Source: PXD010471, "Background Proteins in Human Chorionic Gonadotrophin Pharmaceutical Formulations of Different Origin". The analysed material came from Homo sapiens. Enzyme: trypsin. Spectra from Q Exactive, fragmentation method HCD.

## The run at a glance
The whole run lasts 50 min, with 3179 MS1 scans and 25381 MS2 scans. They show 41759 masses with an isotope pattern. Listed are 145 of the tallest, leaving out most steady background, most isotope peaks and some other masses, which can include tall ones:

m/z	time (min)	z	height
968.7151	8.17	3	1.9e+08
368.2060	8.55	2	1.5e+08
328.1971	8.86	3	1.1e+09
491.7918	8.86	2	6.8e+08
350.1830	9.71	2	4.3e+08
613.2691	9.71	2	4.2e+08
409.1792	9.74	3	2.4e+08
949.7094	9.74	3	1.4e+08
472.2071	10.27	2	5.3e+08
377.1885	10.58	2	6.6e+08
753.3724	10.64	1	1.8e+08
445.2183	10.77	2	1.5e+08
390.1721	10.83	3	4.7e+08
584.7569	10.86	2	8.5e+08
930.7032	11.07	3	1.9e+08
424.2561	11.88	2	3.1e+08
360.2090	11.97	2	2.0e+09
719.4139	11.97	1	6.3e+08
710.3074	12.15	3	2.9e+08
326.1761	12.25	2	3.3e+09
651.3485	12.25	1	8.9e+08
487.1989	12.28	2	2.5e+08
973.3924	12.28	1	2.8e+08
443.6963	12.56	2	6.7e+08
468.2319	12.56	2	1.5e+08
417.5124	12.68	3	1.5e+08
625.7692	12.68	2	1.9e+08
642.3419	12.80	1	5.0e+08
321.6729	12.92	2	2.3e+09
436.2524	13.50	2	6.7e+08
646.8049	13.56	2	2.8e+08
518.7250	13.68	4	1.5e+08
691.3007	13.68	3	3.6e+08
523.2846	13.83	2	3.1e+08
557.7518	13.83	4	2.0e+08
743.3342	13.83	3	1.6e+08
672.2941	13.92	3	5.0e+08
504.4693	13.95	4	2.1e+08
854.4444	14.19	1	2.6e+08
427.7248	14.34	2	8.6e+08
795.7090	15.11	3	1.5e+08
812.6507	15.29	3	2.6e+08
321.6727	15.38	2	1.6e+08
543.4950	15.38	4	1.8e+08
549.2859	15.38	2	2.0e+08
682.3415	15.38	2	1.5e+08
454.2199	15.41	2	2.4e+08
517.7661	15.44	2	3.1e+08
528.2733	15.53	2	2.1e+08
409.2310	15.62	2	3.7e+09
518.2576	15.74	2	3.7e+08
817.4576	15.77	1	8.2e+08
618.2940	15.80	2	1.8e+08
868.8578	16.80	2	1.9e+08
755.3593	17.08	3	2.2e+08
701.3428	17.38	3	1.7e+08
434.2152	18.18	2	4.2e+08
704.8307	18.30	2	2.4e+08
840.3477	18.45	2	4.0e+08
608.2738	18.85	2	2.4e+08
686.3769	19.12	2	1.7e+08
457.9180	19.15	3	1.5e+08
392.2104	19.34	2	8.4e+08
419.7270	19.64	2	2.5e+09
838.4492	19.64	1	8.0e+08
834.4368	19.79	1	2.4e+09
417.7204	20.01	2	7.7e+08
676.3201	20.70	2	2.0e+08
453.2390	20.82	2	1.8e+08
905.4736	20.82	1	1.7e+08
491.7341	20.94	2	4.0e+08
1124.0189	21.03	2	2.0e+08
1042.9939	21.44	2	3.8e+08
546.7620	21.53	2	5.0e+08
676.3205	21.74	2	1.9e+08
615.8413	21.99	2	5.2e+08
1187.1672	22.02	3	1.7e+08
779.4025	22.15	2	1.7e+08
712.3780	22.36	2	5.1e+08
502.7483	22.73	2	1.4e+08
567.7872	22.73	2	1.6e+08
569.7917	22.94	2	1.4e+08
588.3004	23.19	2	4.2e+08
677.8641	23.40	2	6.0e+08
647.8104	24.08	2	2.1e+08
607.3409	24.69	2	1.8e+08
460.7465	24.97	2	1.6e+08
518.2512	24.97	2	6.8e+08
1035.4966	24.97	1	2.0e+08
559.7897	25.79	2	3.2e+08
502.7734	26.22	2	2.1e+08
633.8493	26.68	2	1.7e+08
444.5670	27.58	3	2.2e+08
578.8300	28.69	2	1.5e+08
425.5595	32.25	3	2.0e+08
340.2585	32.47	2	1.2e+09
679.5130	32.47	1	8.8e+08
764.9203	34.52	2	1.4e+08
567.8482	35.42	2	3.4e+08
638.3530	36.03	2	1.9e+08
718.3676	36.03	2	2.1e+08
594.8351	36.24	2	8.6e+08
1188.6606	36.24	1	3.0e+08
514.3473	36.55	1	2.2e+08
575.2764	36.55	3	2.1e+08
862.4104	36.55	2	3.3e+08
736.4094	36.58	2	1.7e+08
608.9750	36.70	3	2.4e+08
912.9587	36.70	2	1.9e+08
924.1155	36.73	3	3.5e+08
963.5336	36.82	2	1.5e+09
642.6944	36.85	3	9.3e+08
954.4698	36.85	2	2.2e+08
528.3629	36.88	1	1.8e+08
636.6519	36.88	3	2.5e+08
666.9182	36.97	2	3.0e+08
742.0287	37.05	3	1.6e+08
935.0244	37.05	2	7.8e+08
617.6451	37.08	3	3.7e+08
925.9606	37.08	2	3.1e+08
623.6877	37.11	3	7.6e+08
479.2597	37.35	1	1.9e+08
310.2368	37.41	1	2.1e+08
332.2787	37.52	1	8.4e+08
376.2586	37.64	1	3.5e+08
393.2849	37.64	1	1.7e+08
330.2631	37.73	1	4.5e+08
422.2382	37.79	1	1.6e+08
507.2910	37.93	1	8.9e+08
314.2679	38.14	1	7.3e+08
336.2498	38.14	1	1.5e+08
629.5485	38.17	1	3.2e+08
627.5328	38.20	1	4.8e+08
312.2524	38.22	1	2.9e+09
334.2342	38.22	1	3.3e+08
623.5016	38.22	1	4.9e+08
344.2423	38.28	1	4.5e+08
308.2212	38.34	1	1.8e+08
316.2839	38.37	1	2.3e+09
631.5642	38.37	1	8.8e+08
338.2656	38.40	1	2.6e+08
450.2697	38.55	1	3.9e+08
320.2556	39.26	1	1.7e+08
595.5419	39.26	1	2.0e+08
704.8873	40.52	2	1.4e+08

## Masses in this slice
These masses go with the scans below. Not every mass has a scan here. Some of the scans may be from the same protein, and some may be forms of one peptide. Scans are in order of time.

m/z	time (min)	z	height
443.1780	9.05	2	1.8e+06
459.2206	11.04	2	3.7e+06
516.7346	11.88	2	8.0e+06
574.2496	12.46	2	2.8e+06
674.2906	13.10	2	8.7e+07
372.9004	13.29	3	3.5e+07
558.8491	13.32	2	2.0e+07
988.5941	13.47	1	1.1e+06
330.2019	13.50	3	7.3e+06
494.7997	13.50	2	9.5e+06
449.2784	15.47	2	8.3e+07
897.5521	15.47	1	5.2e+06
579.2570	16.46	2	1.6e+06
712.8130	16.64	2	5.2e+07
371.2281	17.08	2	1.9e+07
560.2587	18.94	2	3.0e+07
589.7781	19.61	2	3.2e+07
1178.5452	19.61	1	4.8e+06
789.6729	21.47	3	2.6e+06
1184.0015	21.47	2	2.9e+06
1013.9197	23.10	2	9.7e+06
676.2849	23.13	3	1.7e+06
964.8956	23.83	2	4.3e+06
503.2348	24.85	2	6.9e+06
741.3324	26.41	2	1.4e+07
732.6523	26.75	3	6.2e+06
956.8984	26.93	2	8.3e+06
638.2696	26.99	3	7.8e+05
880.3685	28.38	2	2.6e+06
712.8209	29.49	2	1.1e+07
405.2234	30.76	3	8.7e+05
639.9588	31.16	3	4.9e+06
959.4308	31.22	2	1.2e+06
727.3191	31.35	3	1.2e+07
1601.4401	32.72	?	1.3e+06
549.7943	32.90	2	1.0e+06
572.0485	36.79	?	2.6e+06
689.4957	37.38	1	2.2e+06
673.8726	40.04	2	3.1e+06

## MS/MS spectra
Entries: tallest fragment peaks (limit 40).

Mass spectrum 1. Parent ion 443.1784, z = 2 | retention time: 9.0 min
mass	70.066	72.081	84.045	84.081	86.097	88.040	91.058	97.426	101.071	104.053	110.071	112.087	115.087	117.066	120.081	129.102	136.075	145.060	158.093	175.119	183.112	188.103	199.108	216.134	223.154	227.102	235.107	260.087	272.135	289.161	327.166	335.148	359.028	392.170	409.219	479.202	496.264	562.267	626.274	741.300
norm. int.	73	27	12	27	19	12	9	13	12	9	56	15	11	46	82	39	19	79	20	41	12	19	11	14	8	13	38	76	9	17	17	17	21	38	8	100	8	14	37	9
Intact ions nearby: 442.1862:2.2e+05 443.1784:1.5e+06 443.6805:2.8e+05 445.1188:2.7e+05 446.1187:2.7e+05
Fragment annotation: y1 +R at 175.119; y3 +GG at 289.161; y4 +C at 392.170; y5 +S at 479.202; y6 +F at 626.274; y7 +D at 741.300; b2 +SG at 145.060; b3 +D at 260.087; y1-NH3 at 158.093; y3-NH3 at 272.135; a2 at 117.066; int FS at 235.107; imm D at 88.040; imm R-NH3 at 112.087; imm F at 120.081
Peptide: SGDFSCGGR, probability 99%

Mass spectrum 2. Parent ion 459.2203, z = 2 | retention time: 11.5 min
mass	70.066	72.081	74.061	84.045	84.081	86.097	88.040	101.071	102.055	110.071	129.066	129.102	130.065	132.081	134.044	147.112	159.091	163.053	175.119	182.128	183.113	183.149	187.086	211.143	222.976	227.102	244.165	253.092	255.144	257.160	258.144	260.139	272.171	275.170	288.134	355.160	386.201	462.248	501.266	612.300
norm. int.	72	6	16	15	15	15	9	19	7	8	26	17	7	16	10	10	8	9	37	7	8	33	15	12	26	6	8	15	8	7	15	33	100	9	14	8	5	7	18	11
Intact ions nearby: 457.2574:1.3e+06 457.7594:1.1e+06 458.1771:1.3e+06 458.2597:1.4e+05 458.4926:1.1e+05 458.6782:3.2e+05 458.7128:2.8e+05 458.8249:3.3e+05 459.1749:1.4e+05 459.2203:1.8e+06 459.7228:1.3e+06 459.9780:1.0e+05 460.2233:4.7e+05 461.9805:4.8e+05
Fragment annotation: y1 +K at 147.112; y2 +Q at 275.170; y4 +PE at 501.266; b2 +TW at 288.134; y1-H2O at 129.102; y2-H2O at 257.160; y2-NH3 at 258.144; y3-H2O at 386.201; y5-H2O at 612.300; a1 at 74.061; a2 at 260.139; int PEQ at 355.160; imm P at 70.066; imm E-H2O at 84.045; imm K-NH3 at 84.081; imm Q at 101.071; imm E at 102.055; imm W at 159.091
Peptide: TWEPEQK, probability 80%

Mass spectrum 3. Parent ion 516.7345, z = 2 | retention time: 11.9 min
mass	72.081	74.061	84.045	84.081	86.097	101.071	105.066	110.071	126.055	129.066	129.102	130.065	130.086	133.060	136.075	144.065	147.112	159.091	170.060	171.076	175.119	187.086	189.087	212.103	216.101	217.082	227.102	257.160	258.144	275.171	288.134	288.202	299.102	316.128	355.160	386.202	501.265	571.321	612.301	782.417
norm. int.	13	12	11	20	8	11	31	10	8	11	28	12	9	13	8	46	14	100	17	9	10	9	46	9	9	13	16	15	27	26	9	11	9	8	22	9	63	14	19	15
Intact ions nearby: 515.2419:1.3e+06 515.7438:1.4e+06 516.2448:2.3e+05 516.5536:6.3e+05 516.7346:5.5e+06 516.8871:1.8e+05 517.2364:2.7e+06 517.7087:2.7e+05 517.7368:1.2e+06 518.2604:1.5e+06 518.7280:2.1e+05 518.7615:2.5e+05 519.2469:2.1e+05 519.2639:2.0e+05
Fragment annotation: y1 +K at 147.112; y2 +Q at 275.171; y4 +PE at 501.265; b2 +DT at 217.082; y1-H2O at 129.102; y1-NH3 at 130.086; y2-H2O at 257.160; y2-NH3 at 258.144; y3-H2O at 386.202; y5-H2O at 612.301; a2 at 189.087; int EP at 227.102; int TW at 288.134; int WE at 316.128; int PEQ at 355.160; imm T at 74.061; imm E-H2O at 84.045; imm K-NH3 at 84.081; imm Q at 101.071; imm W at 159.091
Peptide: DTWEPEQK, probability 98%

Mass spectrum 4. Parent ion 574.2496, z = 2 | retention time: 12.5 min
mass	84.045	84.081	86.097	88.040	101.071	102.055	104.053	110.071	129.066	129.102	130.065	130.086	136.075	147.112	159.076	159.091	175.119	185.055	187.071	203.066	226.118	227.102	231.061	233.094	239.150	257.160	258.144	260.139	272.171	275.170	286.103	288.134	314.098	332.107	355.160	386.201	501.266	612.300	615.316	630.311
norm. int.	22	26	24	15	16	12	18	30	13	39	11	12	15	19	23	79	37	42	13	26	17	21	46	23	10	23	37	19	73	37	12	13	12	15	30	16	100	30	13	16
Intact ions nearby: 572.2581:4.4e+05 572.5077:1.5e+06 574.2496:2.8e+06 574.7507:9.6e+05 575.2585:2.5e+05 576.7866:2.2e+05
Compared with scan 3, this peptide measures about 115.03 Da heavier. Shared peaks include that scan's y1, y2 and y4. Shifted by that mass: scan 3's b2 to 332.107 (b3 here).
Fragment annotation: y1 +K at 147.112; y2 +Q at 275.170; y4 +PE at 501.266; y5 +E at 630.311; b2 +DD at 231.061; b3 +T at 332.107; y1-H2O at 129.102; y1-NH3 at 130.086; y2-H2O at 257.160; y2-NH3 at 258.144; y3-H2O at 386.201; y5-H2O at 612.300; b3-H2O at 314.098; a1 at 88.040; a2 at 203.066; int EP at 227.102; int TW-CO at 260.139; int TW at 288.134; int PEQ at 355.160; imm E-H2O at 84.045; imm K-NH3 at 84.081; imm Q at 101.071; imm E at 102.055; imm W at 159.091
Peptide: DDTWEPEQK, probability 99%

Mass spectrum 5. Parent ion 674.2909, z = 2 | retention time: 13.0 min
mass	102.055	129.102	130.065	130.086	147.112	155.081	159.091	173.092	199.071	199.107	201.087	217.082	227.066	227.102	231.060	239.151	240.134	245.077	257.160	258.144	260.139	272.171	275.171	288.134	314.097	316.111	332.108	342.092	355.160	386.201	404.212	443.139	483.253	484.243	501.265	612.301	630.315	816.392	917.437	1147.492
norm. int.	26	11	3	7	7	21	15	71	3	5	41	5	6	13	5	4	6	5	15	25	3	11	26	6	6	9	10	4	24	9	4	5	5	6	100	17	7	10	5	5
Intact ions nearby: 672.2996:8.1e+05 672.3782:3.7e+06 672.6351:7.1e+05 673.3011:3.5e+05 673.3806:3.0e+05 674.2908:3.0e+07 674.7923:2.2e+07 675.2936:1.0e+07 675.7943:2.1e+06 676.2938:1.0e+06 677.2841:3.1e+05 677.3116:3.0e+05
Against scan 4, this peptide measures about 200.08 Da heavier. Shared peaks include that scan's y1, y2, y4 and y5.
Fragment annotation: y1 +K at 147.112; y2 +Q at 275.171; y3 +E at 404.212; y4 +P at 501.265; y5 +E at 630.315; y6 +W at 816.392; y7 +T at 917.437; y9 +DD at 1147.492; b2 +AE at 201.087; b3 +D at 316.111; y1-H2O at 129.102; y1-NH3 at 130.086; y2-H2O at 257.160; y2-NH3 at 258.144; y3-H2O at 386.201; y4-H2O at 483.253; y4-NH3 at 484.243; y5-H2O at 612.301; a2 at 173.092; int DT-H2O at 199.071; int EP-CO at 199.107; int DT at 217.082; int ED-H2O at 227.066; int EP at 227.102; int DD at 231.060; int ED at 245.077; int TW-CO at 260.139; int TW at 288.134; int DDT-H2O at 314.097; int DDT at 332.108; int PEQ at 355.160; imm E at 102.055; imm W at 159.091
Peptide: AEDDTWEPEQK, probability 99%

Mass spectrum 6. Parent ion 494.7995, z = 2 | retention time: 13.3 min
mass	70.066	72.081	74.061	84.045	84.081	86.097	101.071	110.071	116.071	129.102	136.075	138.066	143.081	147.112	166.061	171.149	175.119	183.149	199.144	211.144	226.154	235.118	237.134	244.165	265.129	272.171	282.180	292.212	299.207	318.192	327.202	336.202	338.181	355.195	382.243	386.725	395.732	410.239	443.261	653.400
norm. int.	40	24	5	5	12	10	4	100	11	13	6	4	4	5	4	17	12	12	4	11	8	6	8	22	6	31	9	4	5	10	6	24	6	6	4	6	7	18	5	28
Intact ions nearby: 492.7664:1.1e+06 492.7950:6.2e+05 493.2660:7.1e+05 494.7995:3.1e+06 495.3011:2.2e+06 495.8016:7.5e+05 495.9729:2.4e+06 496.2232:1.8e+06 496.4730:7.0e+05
Fragment annotation: y1 +K at 147.112; y2 +P at 244.165; y4 +AQ at 443.261; y6 +PL at 653.400; y6++ at 327.202; y7++ +H at 395.732; b2 +VV at 199.144; b3 +H at 336.202; y1-H2O at 129.102; y2-H2O at 226.154; y3-NH3 at 355.195; b3-H2O at 318.192; a2 at 171.149; int PL-CO at 183.149; int PL at 211.144; int HP at 235.118; int VH at 237.134; int PLA at 282.180; int PLAQ at 410.239; imm P at 70.066; imm V at 72.081; imm Q-NH3 at 84.045; imm K-NH3 at 84.081; imm L/I at 86.097; imm Q at 101.071; imm H at 110.071
Peptide: VVHPLAQPK, probability 98%

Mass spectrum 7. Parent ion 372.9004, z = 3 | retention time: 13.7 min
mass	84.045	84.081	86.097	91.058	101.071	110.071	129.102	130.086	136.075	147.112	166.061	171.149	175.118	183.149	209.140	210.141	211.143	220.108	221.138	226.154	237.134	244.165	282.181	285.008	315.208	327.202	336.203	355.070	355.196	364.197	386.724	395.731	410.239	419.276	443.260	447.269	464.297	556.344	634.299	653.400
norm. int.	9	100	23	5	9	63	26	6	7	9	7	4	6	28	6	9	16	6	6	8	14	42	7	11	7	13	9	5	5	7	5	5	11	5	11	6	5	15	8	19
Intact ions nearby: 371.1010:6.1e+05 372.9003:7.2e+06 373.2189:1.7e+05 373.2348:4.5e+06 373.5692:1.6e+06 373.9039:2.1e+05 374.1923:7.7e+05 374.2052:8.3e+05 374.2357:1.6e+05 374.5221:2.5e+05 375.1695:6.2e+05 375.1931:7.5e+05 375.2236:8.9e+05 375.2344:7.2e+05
Against scan 6, this peptide measures about 128.09 Da heavier. The peaks in common include that scan's y1, y2, y4, y6, y6++ and y7++. Shifted by that mass: scan 6's b3 to 464.297 (b4 here).
Fragment annotation: y1 +K at 147.112; y2 +P at 244.165; y4 +AQ at 443.260; y5 +L at 556.344; y6 +P at 653.400; y6++ at 327.202; y7++ +H at 395.731; b4 at 464.297; y1-H2O at 129.102; y1-NH3 at 130.086; y2-H2O at 226.154; y3-NH3 at 355.196; b2-NH3 at 211.143; b4-NH3 at 447.269; int VH-CO at 209.140; int VH at 237.134; int PLA at 282.181; int VVH at 336.203; int PLAQ at 410.239; imm Q-NH3 at 84.045; imm K-NH3 at 84.081; imm L/I at 86.097; imm Q at 101.071; imm H at 110.071
Peptide: KVVHPLAQPK, probability 99%

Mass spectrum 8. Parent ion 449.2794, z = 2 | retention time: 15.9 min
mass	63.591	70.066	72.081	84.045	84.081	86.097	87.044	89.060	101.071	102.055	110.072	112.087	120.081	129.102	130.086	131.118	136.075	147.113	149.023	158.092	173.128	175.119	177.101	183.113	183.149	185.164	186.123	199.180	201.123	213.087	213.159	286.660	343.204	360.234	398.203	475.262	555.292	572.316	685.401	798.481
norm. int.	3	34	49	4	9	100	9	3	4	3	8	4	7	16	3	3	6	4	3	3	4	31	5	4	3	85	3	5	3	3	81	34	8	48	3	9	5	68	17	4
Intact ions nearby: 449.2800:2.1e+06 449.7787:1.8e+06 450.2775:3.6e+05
Fragment annotation: y1 +R at 175.119; y3 +GK at 360.234; y4 +D at 475.262; y5 +P at 572.316; y5++ at 286.660; y6 +L at 685.401; y6++ at 343.204; y7 +L at 798.481; b2 +VL at 213.159; y1-NH3 at 158.092; y5-NH3 at 555.292; a2 at 185.164; int GK at 186.123; int PD at 213.087; int PDGK at 398.203; imm P at 70.066; imm V at 72.081; imm K-NH3 at 84.081; imm L/I at 86.097; imm R-NH3 at 112.087
Peptide: VLLPDGKR, probability 99%

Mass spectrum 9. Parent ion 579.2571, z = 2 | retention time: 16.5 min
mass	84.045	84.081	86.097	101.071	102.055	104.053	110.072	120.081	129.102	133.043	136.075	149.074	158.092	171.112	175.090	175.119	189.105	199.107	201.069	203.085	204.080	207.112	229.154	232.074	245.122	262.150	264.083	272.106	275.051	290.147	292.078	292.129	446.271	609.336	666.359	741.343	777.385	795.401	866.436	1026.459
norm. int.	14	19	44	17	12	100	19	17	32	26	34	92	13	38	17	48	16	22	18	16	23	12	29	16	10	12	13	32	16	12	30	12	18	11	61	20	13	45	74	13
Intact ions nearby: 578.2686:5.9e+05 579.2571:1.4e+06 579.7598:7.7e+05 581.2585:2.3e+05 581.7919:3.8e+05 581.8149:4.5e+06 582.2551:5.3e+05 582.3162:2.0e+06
Fragment annotation: y1 +R at 175.119; y2 +S at 262.150; y4 +AL at 446.271; y5 +Y at 609.336; y6 +G at 666.359; y7 +E at 795.401; y8 +A at 866.436; y9 +C[Carbamidomethyl] at 1026.459; b2 +MC[Carbamidomethyl] at 292.078; y1-NH3 at 158.092; y2-NH3 at 245.122; y7-H2O at 777.385; a2 at 264.083; int C[Carbamidomethyl]A-CO at 204.080; int C[Carbamidomethyl]A at 232.074; int GYA at 292.129; imm E-H2O at 84.045; imm L/I at 86.097; imm E at 102.055; imm M at 104.053; imm C(cam) at 133.043; imm Y at 136.075
Peptide: MC[Carbamidomethyl]AEGYALSR, probability 99%

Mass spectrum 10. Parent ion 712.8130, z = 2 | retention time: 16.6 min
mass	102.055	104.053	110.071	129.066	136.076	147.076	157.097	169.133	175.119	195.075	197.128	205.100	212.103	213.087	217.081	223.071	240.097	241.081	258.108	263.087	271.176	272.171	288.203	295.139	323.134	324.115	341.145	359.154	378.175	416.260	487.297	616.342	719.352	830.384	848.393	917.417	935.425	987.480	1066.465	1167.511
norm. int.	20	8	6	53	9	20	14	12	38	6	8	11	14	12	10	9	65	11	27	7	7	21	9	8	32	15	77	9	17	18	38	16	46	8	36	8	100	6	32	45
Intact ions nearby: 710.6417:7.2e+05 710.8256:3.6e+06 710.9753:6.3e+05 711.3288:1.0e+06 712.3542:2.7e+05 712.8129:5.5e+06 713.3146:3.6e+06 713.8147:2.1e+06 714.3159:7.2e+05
Fragment annotation: y1 +R at 175.119; y2 +L at 288.203; y4 +GA at 416.260; y5 +A at 487.297; y6 +E at 616.342; y7 +C at 719.352; y8 +E at 848.393; y9 +S at 935.425; y10 +M at 1066.465; y11 +T at 1167.511; b2 +EQ at 258.108; b3 +T at 359.154; y2-NH3 at 271.176; y8-H2O at 830.384; y9-H2O at 917.417; b2-H2O at 240.097; b2-NH3 at 241.081; b3-H2O at 341.145; a1 at 102.055; int AG at 129.066; int SE at 217.081; imm M at 104.053
Peptide: EQTMSECEAGALR, probability 99%

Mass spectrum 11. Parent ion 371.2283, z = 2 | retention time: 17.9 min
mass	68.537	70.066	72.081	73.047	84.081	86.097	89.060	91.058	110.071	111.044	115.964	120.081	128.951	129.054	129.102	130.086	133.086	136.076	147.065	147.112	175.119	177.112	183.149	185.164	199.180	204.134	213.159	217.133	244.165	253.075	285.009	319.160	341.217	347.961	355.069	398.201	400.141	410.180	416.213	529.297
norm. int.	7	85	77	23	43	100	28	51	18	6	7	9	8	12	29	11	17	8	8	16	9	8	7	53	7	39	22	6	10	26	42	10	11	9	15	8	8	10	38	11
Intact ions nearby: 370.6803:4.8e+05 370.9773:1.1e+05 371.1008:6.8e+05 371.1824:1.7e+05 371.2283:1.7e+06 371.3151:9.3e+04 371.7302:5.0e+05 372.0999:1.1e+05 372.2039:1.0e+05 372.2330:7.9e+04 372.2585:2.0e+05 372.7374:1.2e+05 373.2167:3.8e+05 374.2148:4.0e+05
Relative to scan 8, this peptide measures about 156.10 Da lighter. Shared peaks include that scan's b2. Shifted by that mass: scan 8's y3 to 204.134 (y2 here), y4 to 319.160 (y3 here), y5 to 416.213 (y4 here), y6 to 529.297 (y5 here).
Fragment annotation: y1 +K at 147.112; y2 +G at 204.134; y3 +D at 319.160; y4 +P at 416.213; y5 +L at 529.297; b2 +VL at 213.159; y1-H2O at 129.102; y1-NH3 at 130.086; y4-H2O at 398.201; a2 at 185.164; imm P at 70.066; imm V at 72.081; imm K-NH3 at 84.081; imm L/I at 86.097
Peptide: VLLPDGK, probability 99%

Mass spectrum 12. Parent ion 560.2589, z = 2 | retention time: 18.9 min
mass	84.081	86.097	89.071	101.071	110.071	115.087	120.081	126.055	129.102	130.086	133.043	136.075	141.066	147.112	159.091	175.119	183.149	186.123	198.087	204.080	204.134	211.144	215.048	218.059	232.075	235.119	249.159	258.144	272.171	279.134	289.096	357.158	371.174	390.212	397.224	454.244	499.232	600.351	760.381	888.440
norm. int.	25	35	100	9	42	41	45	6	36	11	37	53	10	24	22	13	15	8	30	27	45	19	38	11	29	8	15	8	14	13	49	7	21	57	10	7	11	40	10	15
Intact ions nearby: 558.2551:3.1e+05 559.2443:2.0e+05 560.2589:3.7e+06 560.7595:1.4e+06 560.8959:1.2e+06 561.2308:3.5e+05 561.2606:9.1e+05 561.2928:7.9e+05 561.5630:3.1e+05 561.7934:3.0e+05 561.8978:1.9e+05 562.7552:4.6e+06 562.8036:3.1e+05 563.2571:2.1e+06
Fragment annotation: y1 +K at 147.112; y2 +G at 204.134; y3 +W at 390.212; y5 +PL at 600.351; y6 +C[Carbamidomethyl] at 760.381; y8 +GA at 888.440; b2 +AC[Carbamidomethyl] at 232.075; b3 +G at 289.096; y1-H2O at 129.102; y1-NH3 at 130.086; y2-H2O at 186.123; a2 at 204.080; int C[Carbamidomethyl]PL at 371.174; int PLW at 397.224; int PLWG at 454.244; imm K-NH3 at 84.081; imm L/I at 86.097; imm C(cam) at 133.043; imm W at 159.091
Peptide: AC[Carbamidomethyl]GAC[Carbamidomethyl]PLWGK, probability 99%

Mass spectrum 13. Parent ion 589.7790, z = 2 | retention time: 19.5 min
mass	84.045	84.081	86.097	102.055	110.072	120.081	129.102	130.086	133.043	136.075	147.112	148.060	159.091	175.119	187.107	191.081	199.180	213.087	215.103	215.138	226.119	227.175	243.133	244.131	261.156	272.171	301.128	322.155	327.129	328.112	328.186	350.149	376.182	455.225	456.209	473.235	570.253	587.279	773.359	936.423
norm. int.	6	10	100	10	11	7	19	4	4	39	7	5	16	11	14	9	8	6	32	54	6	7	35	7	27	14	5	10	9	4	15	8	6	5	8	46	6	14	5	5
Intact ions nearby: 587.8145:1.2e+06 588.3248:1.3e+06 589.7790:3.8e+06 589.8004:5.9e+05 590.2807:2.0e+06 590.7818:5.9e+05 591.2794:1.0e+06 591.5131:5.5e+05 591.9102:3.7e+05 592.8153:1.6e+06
Fragment annotation: y1 +K at 147.112; y2 +N at 261.156; y3 +D at 376.182; y4 +P at 473.235; y5 +N at 587.279; y6 +W at 773.359; y7 +Y at 936.423; b2 +LE at 243.133; y1-H2O at 129.102; y1-NH3 at 130.086; y2-NH3 at 244.131; y4-H2O at 455.225; y4-NH3 at 456.209; y5-NH3 at 570.253; a2 at 215.138; int PD at 213.087; int WN at 301.128; int YW-CO at 322.155; int NPD at 327.129; int YW at 350.149; imm E-H2O at 84.045; imm K-NH3 at 84.081; imm L/I at 86.097; imm E at 102.055; imm Y at 136.075; imm W at 159.091
Peptide: LEYWNPDNK, probability 99%

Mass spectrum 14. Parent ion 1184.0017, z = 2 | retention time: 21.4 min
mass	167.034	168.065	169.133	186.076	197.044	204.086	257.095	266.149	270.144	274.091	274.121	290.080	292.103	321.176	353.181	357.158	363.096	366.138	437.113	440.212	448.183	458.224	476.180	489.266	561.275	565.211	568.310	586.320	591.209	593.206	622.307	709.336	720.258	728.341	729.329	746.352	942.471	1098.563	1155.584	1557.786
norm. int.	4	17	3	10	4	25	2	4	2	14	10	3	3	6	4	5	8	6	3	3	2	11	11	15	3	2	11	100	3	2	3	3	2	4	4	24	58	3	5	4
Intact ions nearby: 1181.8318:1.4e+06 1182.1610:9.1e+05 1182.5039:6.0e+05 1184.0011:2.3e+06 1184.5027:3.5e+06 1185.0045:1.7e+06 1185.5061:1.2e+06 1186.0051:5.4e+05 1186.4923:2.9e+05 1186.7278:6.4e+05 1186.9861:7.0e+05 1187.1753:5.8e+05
Fragment annotation: y3 +SSK at 321.176; y5 +PA at 489.266; y6 +P at 586.320; y7 +C[Carbamidomethyl] at 746.352; y9 +PV at 942.471; y11 +GV at 1098.563; b2 +LC[Carbamidomethyl] at 274.121; b4 +SD at 476.180; y6-H2O at 568.310; y7-H2O at 728.341; y7-NH3 at 729.329; a4 at 448.183; int PPA at 266.149; int EC[Carbamidomethyl] at 290.080; int PPAS at 353.181; int PVC[Carbamidomethyl] at 357.158; int C[Carbamidomethyl]SD at 363.096; int C[Carbamidomethyl]EM[Oxidation] at 437.113; int PPASS at 440.212
Peptide: LC[Carbamidomethyl]SDIDEC[Carbamidomethyl]EM[Oxidation]GVPVC[Carbamidomethyl]PPASSK, probability 90%

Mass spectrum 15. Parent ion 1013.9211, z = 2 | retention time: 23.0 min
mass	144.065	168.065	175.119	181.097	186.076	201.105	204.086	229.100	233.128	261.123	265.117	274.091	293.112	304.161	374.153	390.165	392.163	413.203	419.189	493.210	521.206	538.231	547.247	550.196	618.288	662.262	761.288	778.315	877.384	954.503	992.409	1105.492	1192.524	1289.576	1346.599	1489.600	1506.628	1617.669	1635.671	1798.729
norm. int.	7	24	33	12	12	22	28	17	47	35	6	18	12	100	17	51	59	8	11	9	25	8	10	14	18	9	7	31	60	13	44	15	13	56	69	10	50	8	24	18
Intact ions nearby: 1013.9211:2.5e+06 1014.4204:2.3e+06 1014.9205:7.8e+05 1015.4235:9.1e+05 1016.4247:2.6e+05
Fragment annotation: y1 +R at 175.119; y2 +E at 304.161; y3 +D at 419.189; y4 +Q at 547.247; y5 +A at 618.288; y6 +C[Carbamidomethyl] at 778.315; y7 +V at 877.384; y8 +D at 992.409; y9 +L at 1105.492; y10 +S at 1192.524; y11 +P at 1289.576; y12 +G at 1346.599; y13 +C[Carbamidomethyl] at 1506.628; y14 +E at 1635.671; y15 +Y at 1798.729; b2 +MP at 229.100; b3 +Y at 392.163; b4 +E at 521.206; y6-NH3 at 761.288; y13-NH3 at 1489.600; y14-H2O at 1617.669; b3-H2O at 374.153; a2 at 201.105; a4 at 493.210; int PY-CO at 233.128; int PY at 261.123; int YE-CO at 265.117; int YE at 293.112; int PYE at 390.165; int PSLD at 413.203; int PYEC[Carbamidomethyl] at 550.196
Peptide: MPYEC[Carbamidomethyl]GPSLDVC[Carbamidomethyl]AQDER, probability 99%

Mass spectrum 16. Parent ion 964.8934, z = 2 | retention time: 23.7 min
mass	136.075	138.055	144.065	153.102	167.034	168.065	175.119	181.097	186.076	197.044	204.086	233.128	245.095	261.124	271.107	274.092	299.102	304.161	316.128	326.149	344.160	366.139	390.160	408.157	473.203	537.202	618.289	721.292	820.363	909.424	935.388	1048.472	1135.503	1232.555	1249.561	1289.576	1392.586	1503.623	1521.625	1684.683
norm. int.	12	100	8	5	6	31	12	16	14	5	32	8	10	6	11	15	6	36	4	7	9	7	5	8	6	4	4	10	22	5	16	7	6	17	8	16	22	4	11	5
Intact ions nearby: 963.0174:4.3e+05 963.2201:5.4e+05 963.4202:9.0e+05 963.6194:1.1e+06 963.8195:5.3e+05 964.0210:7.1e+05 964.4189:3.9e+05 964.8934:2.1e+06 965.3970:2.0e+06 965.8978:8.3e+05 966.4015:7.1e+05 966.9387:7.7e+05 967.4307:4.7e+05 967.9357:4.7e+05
Relative to scan 15, this peptide measures about 98.06 Da lighter. Recurring here: that scan's y1, y2 and y5.
Fragment annotation: y1 +R at 175.119; y2 +E at 304.161; y5 +AQD at 618.289; y6 +C at 721.292; y7 +V at 820.363; y8 +D at 935.388; y9 +L at 1048.472; y10 +S at 1135.503; y11 +P at 1232.555; y12 +G at 1289.576; y13 +C at 1392.586; y14 +E at 1521.625; y15 +Y at 1684.683; b2 +M[Oxidation]P at 245.095; b3 +Y at 408.157; b4 +E at 537.202; y14-H2O at 1503.623; b2-CH4SO at 181.097; b3-CH4SO at 344.160; b4-CH4SO at 473.203; int PY-CO at 233.128; int PY at 261.124; imm Y at 136.075
Peptide: M[Oxidation]PYECGPSLDVCAQDER, probability 70%; MP[Oxidation]YECGPSLDVCAQDER, probability 30%

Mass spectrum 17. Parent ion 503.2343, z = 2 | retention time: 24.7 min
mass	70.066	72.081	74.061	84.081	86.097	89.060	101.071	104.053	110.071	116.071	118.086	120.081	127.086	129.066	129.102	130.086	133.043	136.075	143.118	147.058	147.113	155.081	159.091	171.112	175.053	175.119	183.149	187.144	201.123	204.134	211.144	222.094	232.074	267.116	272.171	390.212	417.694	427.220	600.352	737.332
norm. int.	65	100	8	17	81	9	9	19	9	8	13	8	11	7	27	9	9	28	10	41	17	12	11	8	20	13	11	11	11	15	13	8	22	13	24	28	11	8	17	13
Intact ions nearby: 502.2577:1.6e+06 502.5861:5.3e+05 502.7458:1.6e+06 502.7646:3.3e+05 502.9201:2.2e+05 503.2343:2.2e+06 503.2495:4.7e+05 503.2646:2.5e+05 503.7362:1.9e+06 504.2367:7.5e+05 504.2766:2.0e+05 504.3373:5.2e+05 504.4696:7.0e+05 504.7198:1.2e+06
Compared with scan 12, the neutral mass is about 114.05 Da lighter. The peaks in common include that scan's y1, y2, y3 and y5.
Fragment annotation: y1 +K at 147.113; y2 +G at 204.134; y3 +W at 390.212; y5 +PL at 600.352; b2 +AC at 175.053; b3 +G at 232.074; y1-H2O at 129.102; y1-NH3 at 130.086; a2 at 147.058; int GA-CO at 101.071; int GA at 129.066; int PL-CO at 183.149; int PL at 211.144; imm P at 70.066; imm K-NH3 at 84.081; imm L/I at 86.097; imm W at 159.091
Peptide: ACGACPLWGK, probability 99%

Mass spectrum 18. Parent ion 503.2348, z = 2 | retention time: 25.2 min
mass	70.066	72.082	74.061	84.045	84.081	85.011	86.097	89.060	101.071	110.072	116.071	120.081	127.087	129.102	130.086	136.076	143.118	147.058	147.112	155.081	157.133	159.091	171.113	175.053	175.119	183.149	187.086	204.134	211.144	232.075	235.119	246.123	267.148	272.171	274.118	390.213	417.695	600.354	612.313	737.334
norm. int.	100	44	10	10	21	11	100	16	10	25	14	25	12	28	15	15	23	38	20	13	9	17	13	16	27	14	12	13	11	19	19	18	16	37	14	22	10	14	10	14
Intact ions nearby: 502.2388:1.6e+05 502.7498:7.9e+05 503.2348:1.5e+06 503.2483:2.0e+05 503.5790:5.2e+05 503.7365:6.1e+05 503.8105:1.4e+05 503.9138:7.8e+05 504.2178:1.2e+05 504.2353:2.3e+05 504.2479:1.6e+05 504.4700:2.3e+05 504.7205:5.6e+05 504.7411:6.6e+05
Same precursor as scan 17. Shared peaks include that scan's b2, b3, y1, y2, y3 and y5.
Fragment annotation: y1 +K at 147.112; y2 +G at 204.134; y3 +W at 390.213; y5 +PL at 600.354; b2 +AC at 175.053; b3 +G at 232.075; y1-H2O at 129.102; y1-NH3 at 130.086; a2 at 147.058; int PL-CO at 183.149; int PL at 211.144; imm P at 70.066; imm K-NH3 at 84.081; imm L/I at 86.097; imm W at 159.091
Peptide: ACGACPLWGK, probability 99%

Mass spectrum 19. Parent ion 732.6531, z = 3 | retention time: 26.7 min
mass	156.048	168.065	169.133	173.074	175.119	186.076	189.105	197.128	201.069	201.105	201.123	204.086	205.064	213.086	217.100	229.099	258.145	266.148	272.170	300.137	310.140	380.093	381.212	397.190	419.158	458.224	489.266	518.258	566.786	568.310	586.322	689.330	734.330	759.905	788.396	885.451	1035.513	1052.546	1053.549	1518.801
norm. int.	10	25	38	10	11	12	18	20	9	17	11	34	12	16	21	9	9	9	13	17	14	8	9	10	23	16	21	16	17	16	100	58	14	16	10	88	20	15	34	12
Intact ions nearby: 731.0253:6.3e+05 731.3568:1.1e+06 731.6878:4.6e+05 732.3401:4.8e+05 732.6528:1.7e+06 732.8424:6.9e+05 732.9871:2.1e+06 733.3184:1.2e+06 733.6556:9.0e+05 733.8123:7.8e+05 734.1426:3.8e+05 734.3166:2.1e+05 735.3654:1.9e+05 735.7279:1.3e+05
Fragment annotation: y5 at 489.266; y6 +P at 586.322; y7 +C at 689.330; y8 +V at 788.396; y9 +P at 885.451; b2 +LC at 217.100; b4 +SD at 419.158; y6-H2O at 568.310; a2 at 189.105; int VP-CO at 169.133; int CP-CO at 173.074; int VP at 197.128; int CP at 201.069; int M[Oxidation]G at 205.064; int PPA at 266.148; int PVC at 300.137; int CEM[Oxidation] at 380.093; int PVCP at 397.190
Peptide: LCSDIDECEM[Oxidation]GVPVCPPASSK, probability 90%

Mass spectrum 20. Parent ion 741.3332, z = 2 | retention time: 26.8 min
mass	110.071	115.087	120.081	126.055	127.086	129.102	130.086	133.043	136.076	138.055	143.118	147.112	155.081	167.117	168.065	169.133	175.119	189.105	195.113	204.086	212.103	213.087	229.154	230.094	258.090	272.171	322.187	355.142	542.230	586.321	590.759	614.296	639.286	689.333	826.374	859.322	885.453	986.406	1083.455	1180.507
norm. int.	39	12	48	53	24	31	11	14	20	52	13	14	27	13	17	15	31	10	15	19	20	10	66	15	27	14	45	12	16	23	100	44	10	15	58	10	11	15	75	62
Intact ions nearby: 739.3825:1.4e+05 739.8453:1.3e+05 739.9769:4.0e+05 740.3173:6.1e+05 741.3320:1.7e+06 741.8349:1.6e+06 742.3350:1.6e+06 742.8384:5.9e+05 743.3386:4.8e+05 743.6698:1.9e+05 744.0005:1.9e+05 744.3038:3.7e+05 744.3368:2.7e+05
Fragment annotation: y1 +R at 175.119; y2 +F at 322.187; y4 +YE at 614.296; y6 +PD at 826.374; y7 +C[Carbamidomethyl] at 986.406; y8 +P at 1083.455; y8++ at 542.230; y9 +P at 1180.507; y9++ at 590.759; y10++ +P at 639.286; int GP-CO at 127.086; int GP at 155.081; int PP-CO at 167.117; int PP at 195.113; int PD at 213.087; int PC[Carbamidomethyl]-CO at 230.094; int PC[Carbamidomethyl] at 258.090; int PPC[Carbamidomethyl] at 355.142; imm F at 120.081; imm C(cam) at 133.043; imm Y at 136.076
Peptide: FGPPPC[Carbamidomethyl]PDYEFR, probability 99%

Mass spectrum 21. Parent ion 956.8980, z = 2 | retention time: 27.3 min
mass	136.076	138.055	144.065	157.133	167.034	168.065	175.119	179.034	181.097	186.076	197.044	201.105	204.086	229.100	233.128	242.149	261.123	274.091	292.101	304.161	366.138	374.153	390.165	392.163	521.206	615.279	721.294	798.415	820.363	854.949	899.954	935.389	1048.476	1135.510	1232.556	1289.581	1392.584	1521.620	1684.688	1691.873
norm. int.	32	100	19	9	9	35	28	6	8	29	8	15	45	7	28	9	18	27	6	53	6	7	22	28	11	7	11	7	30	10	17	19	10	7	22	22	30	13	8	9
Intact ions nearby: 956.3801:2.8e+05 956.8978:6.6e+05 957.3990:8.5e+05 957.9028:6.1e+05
Relative to scan 15, the neutral mass is about 114.05 Da lighter. Shared peaks include scan 15's b2, b3, b4, y1 and y2. Moved by the same mass: that scan's y12 to 1232.556 (y11 here), y13 to 1392.584, y14 to 1521.620, y15 to 1684.688.
Fragment annotation: y1 +R at 175.119; y2 +E at 304.161; y6 at 721.294; y7 +V at 820.363; y8 +D at 935.389; y9 +L at 1048.476; y10 +S at 1135.510; y11 +P at 1232.556; y12 +G at 1289.581; y13 +C at 1392.584; y14 +E at 1521.620; y15 +Y at 1684.688; b2 +MP at 229.100; b3 +Y at 392.163; b4 +E at 521.206; b3-H2O at 374.153; a2 at 201.105; int PY-CO at 233.128; int PY at 261.123; int PYE at 390.165; int PSLDVC at 615.279; imm Y at 136.076
Peptide: MPYECGPSLDVCAQDER, probability 99%

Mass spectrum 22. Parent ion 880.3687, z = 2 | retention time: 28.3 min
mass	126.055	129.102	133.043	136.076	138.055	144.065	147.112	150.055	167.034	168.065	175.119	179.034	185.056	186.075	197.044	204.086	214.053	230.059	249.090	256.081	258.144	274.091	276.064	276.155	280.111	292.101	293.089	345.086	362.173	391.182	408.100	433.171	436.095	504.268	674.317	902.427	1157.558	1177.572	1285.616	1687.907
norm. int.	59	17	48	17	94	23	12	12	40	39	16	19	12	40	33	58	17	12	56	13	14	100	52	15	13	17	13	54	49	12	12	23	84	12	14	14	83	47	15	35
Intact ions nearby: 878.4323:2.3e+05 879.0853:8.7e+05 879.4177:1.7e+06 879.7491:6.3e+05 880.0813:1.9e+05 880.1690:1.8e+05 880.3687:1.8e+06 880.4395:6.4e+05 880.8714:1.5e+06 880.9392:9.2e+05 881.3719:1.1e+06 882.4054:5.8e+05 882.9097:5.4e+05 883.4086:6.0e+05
Fragment annotation: y1 +K at 147.112; y2 +E at 276.155; y3 +D at 391.182; y4 +L at 504.268; y10 at 1177.572; b2 +C[Carbamidomethyl]D at 276.064; b3 +C[Carbamidomethyl] at 436.095; y1-H2O at 129.102; y2-H2O at 258.144; a1 at 133.043; a3 at 408.100; int PGYD at 433.171; int PGYDLQ at 674.317; imm Y at 136.076
Peptide: C[Carbamidomethyl]DC[Carbamidomethyl]FPGYDLQLDEK, probability 99%

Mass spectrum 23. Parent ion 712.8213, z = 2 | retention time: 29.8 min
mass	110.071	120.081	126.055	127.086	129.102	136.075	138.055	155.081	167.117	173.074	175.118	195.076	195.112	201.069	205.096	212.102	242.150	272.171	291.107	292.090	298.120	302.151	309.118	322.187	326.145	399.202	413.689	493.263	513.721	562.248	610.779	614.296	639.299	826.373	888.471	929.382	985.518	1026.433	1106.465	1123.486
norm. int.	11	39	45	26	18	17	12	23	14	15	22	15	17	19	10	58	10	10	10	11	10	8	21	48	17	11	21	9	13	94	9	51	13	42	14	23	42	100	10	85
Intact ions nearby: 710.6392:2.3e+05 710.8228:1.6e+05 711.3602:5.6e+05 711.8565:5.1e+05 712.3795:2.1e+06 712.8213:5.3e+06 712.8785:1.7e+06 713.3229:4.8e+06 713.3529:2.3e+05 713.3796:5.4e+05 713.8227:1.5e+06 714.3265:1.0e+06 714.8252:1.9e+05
Compared with scan 20, the neutral mass is about 57.02 Da lighter. Recurring here: that scan's y1, y2, y4 and y6. Moved by the same mass, divided by the ion's charge: scan 20's y7 to 929.382, y8 to 1026.433, y8++ to 513.721, y9 to 1123.486, y9++ to 562.248.
Fragment annotation: y1 +R at 175.118; y2 +F at 322.187; y4 +YE at 614.296; y6 +PD at 826.373; y6++ at 413.689; y7 +C at 929.382; y8 +P at 1026.433; y8++ at 513.721; y9 +P at 1123.486; y9++ at 562.248; y10++ +P at 610.779; b2 +FG at 205.096; b3 +P at 302.151; b4 +P at 399.202; y9-NH3 at 1106.465; int GP-CO at 127.086; int GP at 155.081; int PP-CO at 167.117; int PC-CO at 173.074; int PP at 195.112; int PC at 201.069; int PPC at 298.120; imm F at 120.081; imm Y at 136.075
Peptide: FGPPPCPDYEFR, probability 99%

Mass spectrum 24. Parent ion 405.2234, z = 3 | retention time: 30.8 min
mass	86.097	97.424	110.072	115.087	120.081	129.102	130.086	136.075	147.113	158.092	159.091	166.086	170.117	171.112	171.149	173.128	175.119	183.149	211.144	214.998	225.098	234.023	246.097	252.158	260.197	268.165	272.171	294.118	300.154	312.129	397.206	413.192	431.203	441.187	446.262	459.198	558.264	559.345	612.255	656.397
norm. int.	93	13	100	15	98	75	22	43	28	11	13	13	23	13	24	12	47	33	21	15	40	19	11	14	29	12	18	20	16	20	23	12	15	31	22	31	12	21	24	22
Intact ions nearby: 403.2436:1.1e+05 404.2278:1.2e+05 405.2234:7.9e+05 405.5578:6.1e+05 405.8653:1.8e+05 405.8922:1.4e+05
Fragment annotation: y1 +K at 147.113; y2 +L at 260.197; y4 +GE at 446.262; y5 +L at 559.345; y6 +P at 656.397; b2 +HS at 225.098; b3 +S at 312.129; b4 +F at 459.198; b5 +V at 558.264; y1-H2O at 129.102; y1-NH3 at 130.086; b3-H2O at 294.118; b4-H2O at 441.187; a4 at 431.203; int LG at 171.112; int PL-CO at 183.149; int PL at 211.144; int PLG at 268.165; int LGE at 300.154; int PLGE at 397.206; imm L/I at 86.097; imm H at 110.072; imm F at 120.081
Peptide: HSSFVPLGELK, probability 99%

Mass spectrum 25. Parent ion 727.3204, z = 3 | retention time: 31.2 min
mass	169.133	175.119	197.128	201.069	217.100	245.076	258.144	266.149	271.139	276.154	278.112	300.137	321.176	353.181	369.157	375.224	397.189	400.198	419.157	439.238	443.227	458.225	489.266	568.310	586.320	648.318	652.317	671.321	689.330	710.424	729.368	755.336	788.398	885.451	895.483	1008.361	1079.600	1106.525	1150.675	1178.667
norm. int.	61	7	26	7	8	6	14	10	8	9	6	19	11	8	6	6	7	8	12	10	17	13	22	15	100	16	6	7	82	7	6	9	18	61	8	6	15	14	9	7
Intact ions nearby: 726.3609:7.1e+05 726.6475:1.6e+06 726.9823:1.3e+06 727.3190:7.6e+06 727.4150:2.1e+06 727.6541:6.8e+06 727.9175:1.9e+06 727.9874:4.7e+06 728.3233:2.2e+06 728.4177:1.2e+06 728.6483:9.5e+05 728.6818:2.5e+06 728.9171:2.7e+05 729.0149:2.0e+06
Compared with scan 19, this peptide measures about 16.00 Da lighter. Shared peaks include scan 19's b2, b4, y5, y6, y7, y8 and y9.
Fragment annotation: y3 +SSK at 321.176; y5 +PA at 489.266; y6 +P at 586.320; y7 +C at 689.330; y8 +V at 788.398; y9 +P at 885.451; y9++ at 443.227; b2 +LC at 217.100; b4 +SD at 419.157; b9 at 1008.361; y6-H2O at 568.310; y7-H2O at 671.321; int VP-CO at 169.133; int VP at 197.128; int CP at 201.069; int DE at 245.076; int PPA at 266.149; int PVC at 300.137; int PPAS at 353.181; int CPPA at 369.157; int PVCP at 397.189
Peptide: LCSDIDECEMGVPVCPPASSK, probability 90%

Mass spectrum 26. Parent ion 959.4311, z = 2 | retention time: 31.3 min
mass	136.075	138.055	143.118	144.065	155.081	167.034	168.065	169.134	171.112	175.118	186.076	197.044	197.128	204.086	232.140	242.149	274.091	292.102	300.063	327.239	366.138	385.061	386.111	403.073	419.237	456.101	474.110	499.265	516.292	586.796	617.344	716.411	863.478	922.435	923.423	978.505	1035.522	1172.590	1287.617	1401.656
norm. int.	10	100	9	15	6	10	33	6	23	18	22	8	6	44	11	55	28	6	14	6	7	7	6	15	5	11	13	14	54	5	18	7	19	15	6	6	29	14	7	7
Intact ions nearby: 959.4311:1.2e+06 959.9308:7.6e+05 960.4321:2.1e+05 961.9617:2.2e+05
Fragment annotation: y1 +R at 175.118; y3 +PF at 419.237; y4 +P at 516.292; y5 +T at 617.344; y6 +V at 716.411; y7 +F at 863.478; y8 +D at 978.505; y9 +G at 1035.522; y10 +H at 1172.590; y10++ at 586.796; y11 +D at 1287.617; y12 +N at 1401.656; y4-NH3 at 499.265; b4-H2O at 386.111
Peptide: ENCGLNDHGDFVTPPFR, probability 99%

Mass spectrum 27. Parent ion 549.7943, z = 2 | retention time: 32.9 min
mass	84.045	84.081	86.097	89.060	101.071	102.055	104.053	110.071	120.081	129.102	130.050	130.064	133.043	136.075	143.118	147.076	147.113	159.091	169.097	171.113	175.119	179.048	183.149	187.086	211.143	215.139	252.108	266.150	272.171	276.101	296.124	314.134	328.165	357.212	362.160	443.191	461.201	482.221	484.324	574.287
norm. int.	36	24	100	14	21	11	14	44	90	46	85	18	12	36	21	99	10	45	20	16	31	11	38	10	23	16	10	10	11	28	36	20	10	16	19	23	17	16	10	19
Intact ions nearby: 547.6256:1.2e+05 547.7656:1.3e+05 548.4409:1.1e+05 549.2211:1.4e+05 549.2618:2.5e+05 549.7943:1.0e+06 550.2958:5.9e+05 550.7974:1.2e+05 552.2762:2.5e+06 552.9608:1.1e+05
Fragment annotation: y1 +Q at 147.076; y3 +PI at 357.212; b3 +DPT at 314.134; b4 +F at 461.201; b5 +I at 574.287; y1-NH3 at 130.050; b3-H2O at 296.124; b4-H2O at 443.191; int PA at 169.097; int IP-CO at 183.149; int IP at 211.143; int PAP at 266.150; imm Q-NH3 at 84.045; imm L/I at 86.097; imm Q at 101.071; imm F at 120.081
Peptide: DPTFIPAPIQ, probability 99%

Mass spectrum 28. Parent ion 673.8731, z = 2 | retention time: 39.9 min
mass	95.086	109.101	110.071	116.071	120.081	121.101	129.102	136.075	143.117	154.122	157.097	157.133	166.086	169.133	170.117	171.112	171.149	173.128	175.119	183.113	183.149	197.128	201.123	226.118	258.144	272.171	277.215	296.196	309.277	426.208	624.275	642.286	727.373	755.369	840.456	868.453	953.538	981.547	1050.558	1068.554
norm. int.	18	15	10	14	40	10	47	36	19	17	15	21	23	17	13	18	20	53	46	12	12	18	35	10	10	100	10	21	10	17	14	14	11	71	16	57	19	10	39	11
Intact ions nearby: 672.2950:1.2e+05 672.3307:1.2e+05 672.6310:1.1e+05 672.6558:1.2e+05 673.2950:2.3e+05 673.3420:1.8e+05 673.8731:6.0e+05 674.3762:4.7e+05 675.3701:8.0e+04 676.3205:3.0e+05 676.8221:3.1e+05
Fragment annotation: y1 +F at 166.086; b4 at 426.208; b6 +ES at 642.286; b7 +L at 755.369; b8 +L at 868.453; b9 +I at 981.547; b10 +S at 1068.554; b6-H2O at 624.275; b10-H2O at 1050.558; a7 at 727.373; a8 at 840.456; a9 at 953.538; imm F at 120.081
Peptide: RGPDESLLISLF, probability 99%

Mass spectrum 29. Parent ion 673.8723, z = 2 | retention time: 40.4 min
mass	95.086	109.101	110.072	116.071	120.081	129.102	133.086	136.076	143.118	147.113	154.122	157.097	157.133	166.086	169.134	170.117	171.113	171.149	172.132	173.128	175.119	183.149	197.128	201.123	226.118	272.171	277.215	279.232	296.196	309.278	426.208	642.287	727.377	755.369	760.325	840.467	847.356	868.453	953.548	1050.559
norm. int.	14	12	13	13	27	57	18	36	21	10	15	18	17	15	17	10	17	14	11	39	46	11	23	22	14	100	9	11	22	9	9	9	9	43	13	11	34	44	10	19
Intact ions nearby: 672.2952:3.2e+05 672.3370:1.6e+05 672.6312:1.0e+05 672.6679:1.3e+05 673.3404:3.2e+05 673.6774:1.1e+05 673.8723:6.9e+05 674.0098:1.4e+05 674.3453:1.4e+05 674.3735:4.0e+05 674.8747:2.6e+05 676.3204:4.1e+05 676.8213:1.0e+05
The same precursor as scan 28. Shared peaks include scan 28's b4, b6, b7, b8 and y1.
Fragment annotation: y1 +F at 166.086; b4 at 426.208; b6 +ES at 642.287; b7 +L at 755.369; b8 +L at 868.453; b10-H2O at 1050.559; a7 at 727.377; imm F at 120.081
Peptide: RGPDESLLISLF, probability 85%

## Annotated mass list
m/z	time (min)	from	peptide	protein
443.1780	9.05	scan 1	SGDFSCGGR	LDLR
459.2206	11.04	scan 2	TWEPEQK (uncertain)	EGF, if the peptide is right
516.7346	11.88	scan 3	DTWEPEQK	EGF
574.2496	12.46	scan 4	DDTWEPEQK	EGF
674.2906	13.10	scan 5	AEDDTWEPEQK	EGF
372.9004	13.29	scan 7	KVVHPLAQPK	EGF
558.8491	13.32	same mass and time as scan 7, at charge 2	KVVHPLAQPK	EGF
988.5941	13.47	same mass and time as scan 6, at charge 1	VVHPLAQPK	EGF
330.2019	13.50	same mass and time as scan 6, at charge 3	VVHPLAQPK	EGF
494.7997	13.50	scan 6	VVHPLAQPK	EGF
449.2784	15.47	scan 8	VLLPDGKR	EGF
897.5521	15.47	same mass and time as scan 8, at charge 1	VLLPDGKR	EGF
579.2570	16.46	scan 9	MC[Carbamidomethyl]AEGYALSR	EGF
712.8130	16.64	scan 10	EQTMSECEAGALR	C7
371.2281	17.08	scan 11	VLLPDGK	EGF
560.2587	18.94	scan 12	AC[Carbamidomethyl]GAC[Carbamidomethyl]PLWGK	C7
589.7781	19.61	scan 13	LEYWNPDNK	IGFLR1
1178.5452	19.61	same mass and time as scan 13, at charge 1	LEYWNPDNK	IGFLR1
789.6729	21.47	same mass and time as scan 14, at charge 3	LC[Carbamidomethyl]SDIDEC[Carbamidomethyl]EM[Oxidation]GVPVC[Carbamidomethyl]PPASSK	EGF
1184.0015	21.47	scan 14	LC[Carbamidomethyl]SDIDEC[Carbamidomethyl]EM[Oxidation]GVPVC[Carbamidomethyl]PPASSK	EGF
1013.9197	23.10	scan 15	MPYEC[Carbamidomethyl]GPSLDVC[Carbamidomethyl]AQDER	C7
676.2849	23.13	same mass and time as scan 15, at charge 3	MPYEC[Carbamidomethyl]GPSLDVC[Carbamidomethyl]AQDER	C7
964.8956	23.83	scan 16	M[Oxidation]PYECGPSLDVCAQDER (site uncertain)	C7
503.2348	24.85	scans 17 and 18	ACGACPLWGK	C7
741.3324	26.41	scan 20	FGPPPC[Carbamidomethyl]PDYEFR	IGFLR1
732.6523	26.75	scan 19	LCSDIDECEM[Oxidation]GVPVCPPASSK	EGF
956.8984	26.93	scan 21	MPYECGPSLDVCAQDER	C7
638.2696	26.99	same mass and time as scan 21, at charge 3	MPYECGPSLDVCAQDER	C7
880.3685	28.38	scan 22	C[Carbamidomethyl]DC[Carbamidomethyl]FPGYDLQLDEK	EGF
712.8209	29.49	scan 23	FGPPPCPDYEFR	IGFLR1
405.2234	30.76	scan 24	HSSFVPLGELK	EGF
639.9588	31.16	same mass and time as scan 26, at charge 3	ENCGLNDHGDFVTPPFR	IGFLR1
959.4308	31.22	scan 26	ENCGLNDHGDFVTPPFR	IGFLR1
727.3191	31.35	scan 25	LCSDIDECEMGVPVCPPASSK	EGF
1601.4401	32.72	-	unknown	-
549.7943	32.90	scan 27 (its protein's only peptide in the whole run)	DPTFIPAPIQ	AGT (rests on one peptide)
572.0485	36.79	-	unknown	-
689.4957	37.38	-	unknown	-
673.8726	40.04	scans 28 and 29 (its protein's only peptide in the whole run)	RGPDESLLISLF	CD300LG (rests on one peptide)

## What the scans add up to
- Scans 3, 4, 5, 6, 7, 8, 9, 11, 14, 19, 22, 24 and 25: 11 peptides of Pro-epidermal growth factor (EGF, P01133). These scans cover residues 286-316, 340-349, 387-394, 461-474 and 867-887 of its 1207 residues. Scan 2 may belong here too.
- Scans 10, 12, 15, 16, 17, 18 and 21: 3 peptides of Complement component C7 (C7, P10643). These scans cover residues 717-733, 772-781 and 812-824 of its 843 residues.
- Scans 13, 20, 23 and 26: 3 peptides of IGF-like family receptor 1 (IGFLR1, Q9H665). These scans cover residues 29-37 and 46-74 of its 355 residues.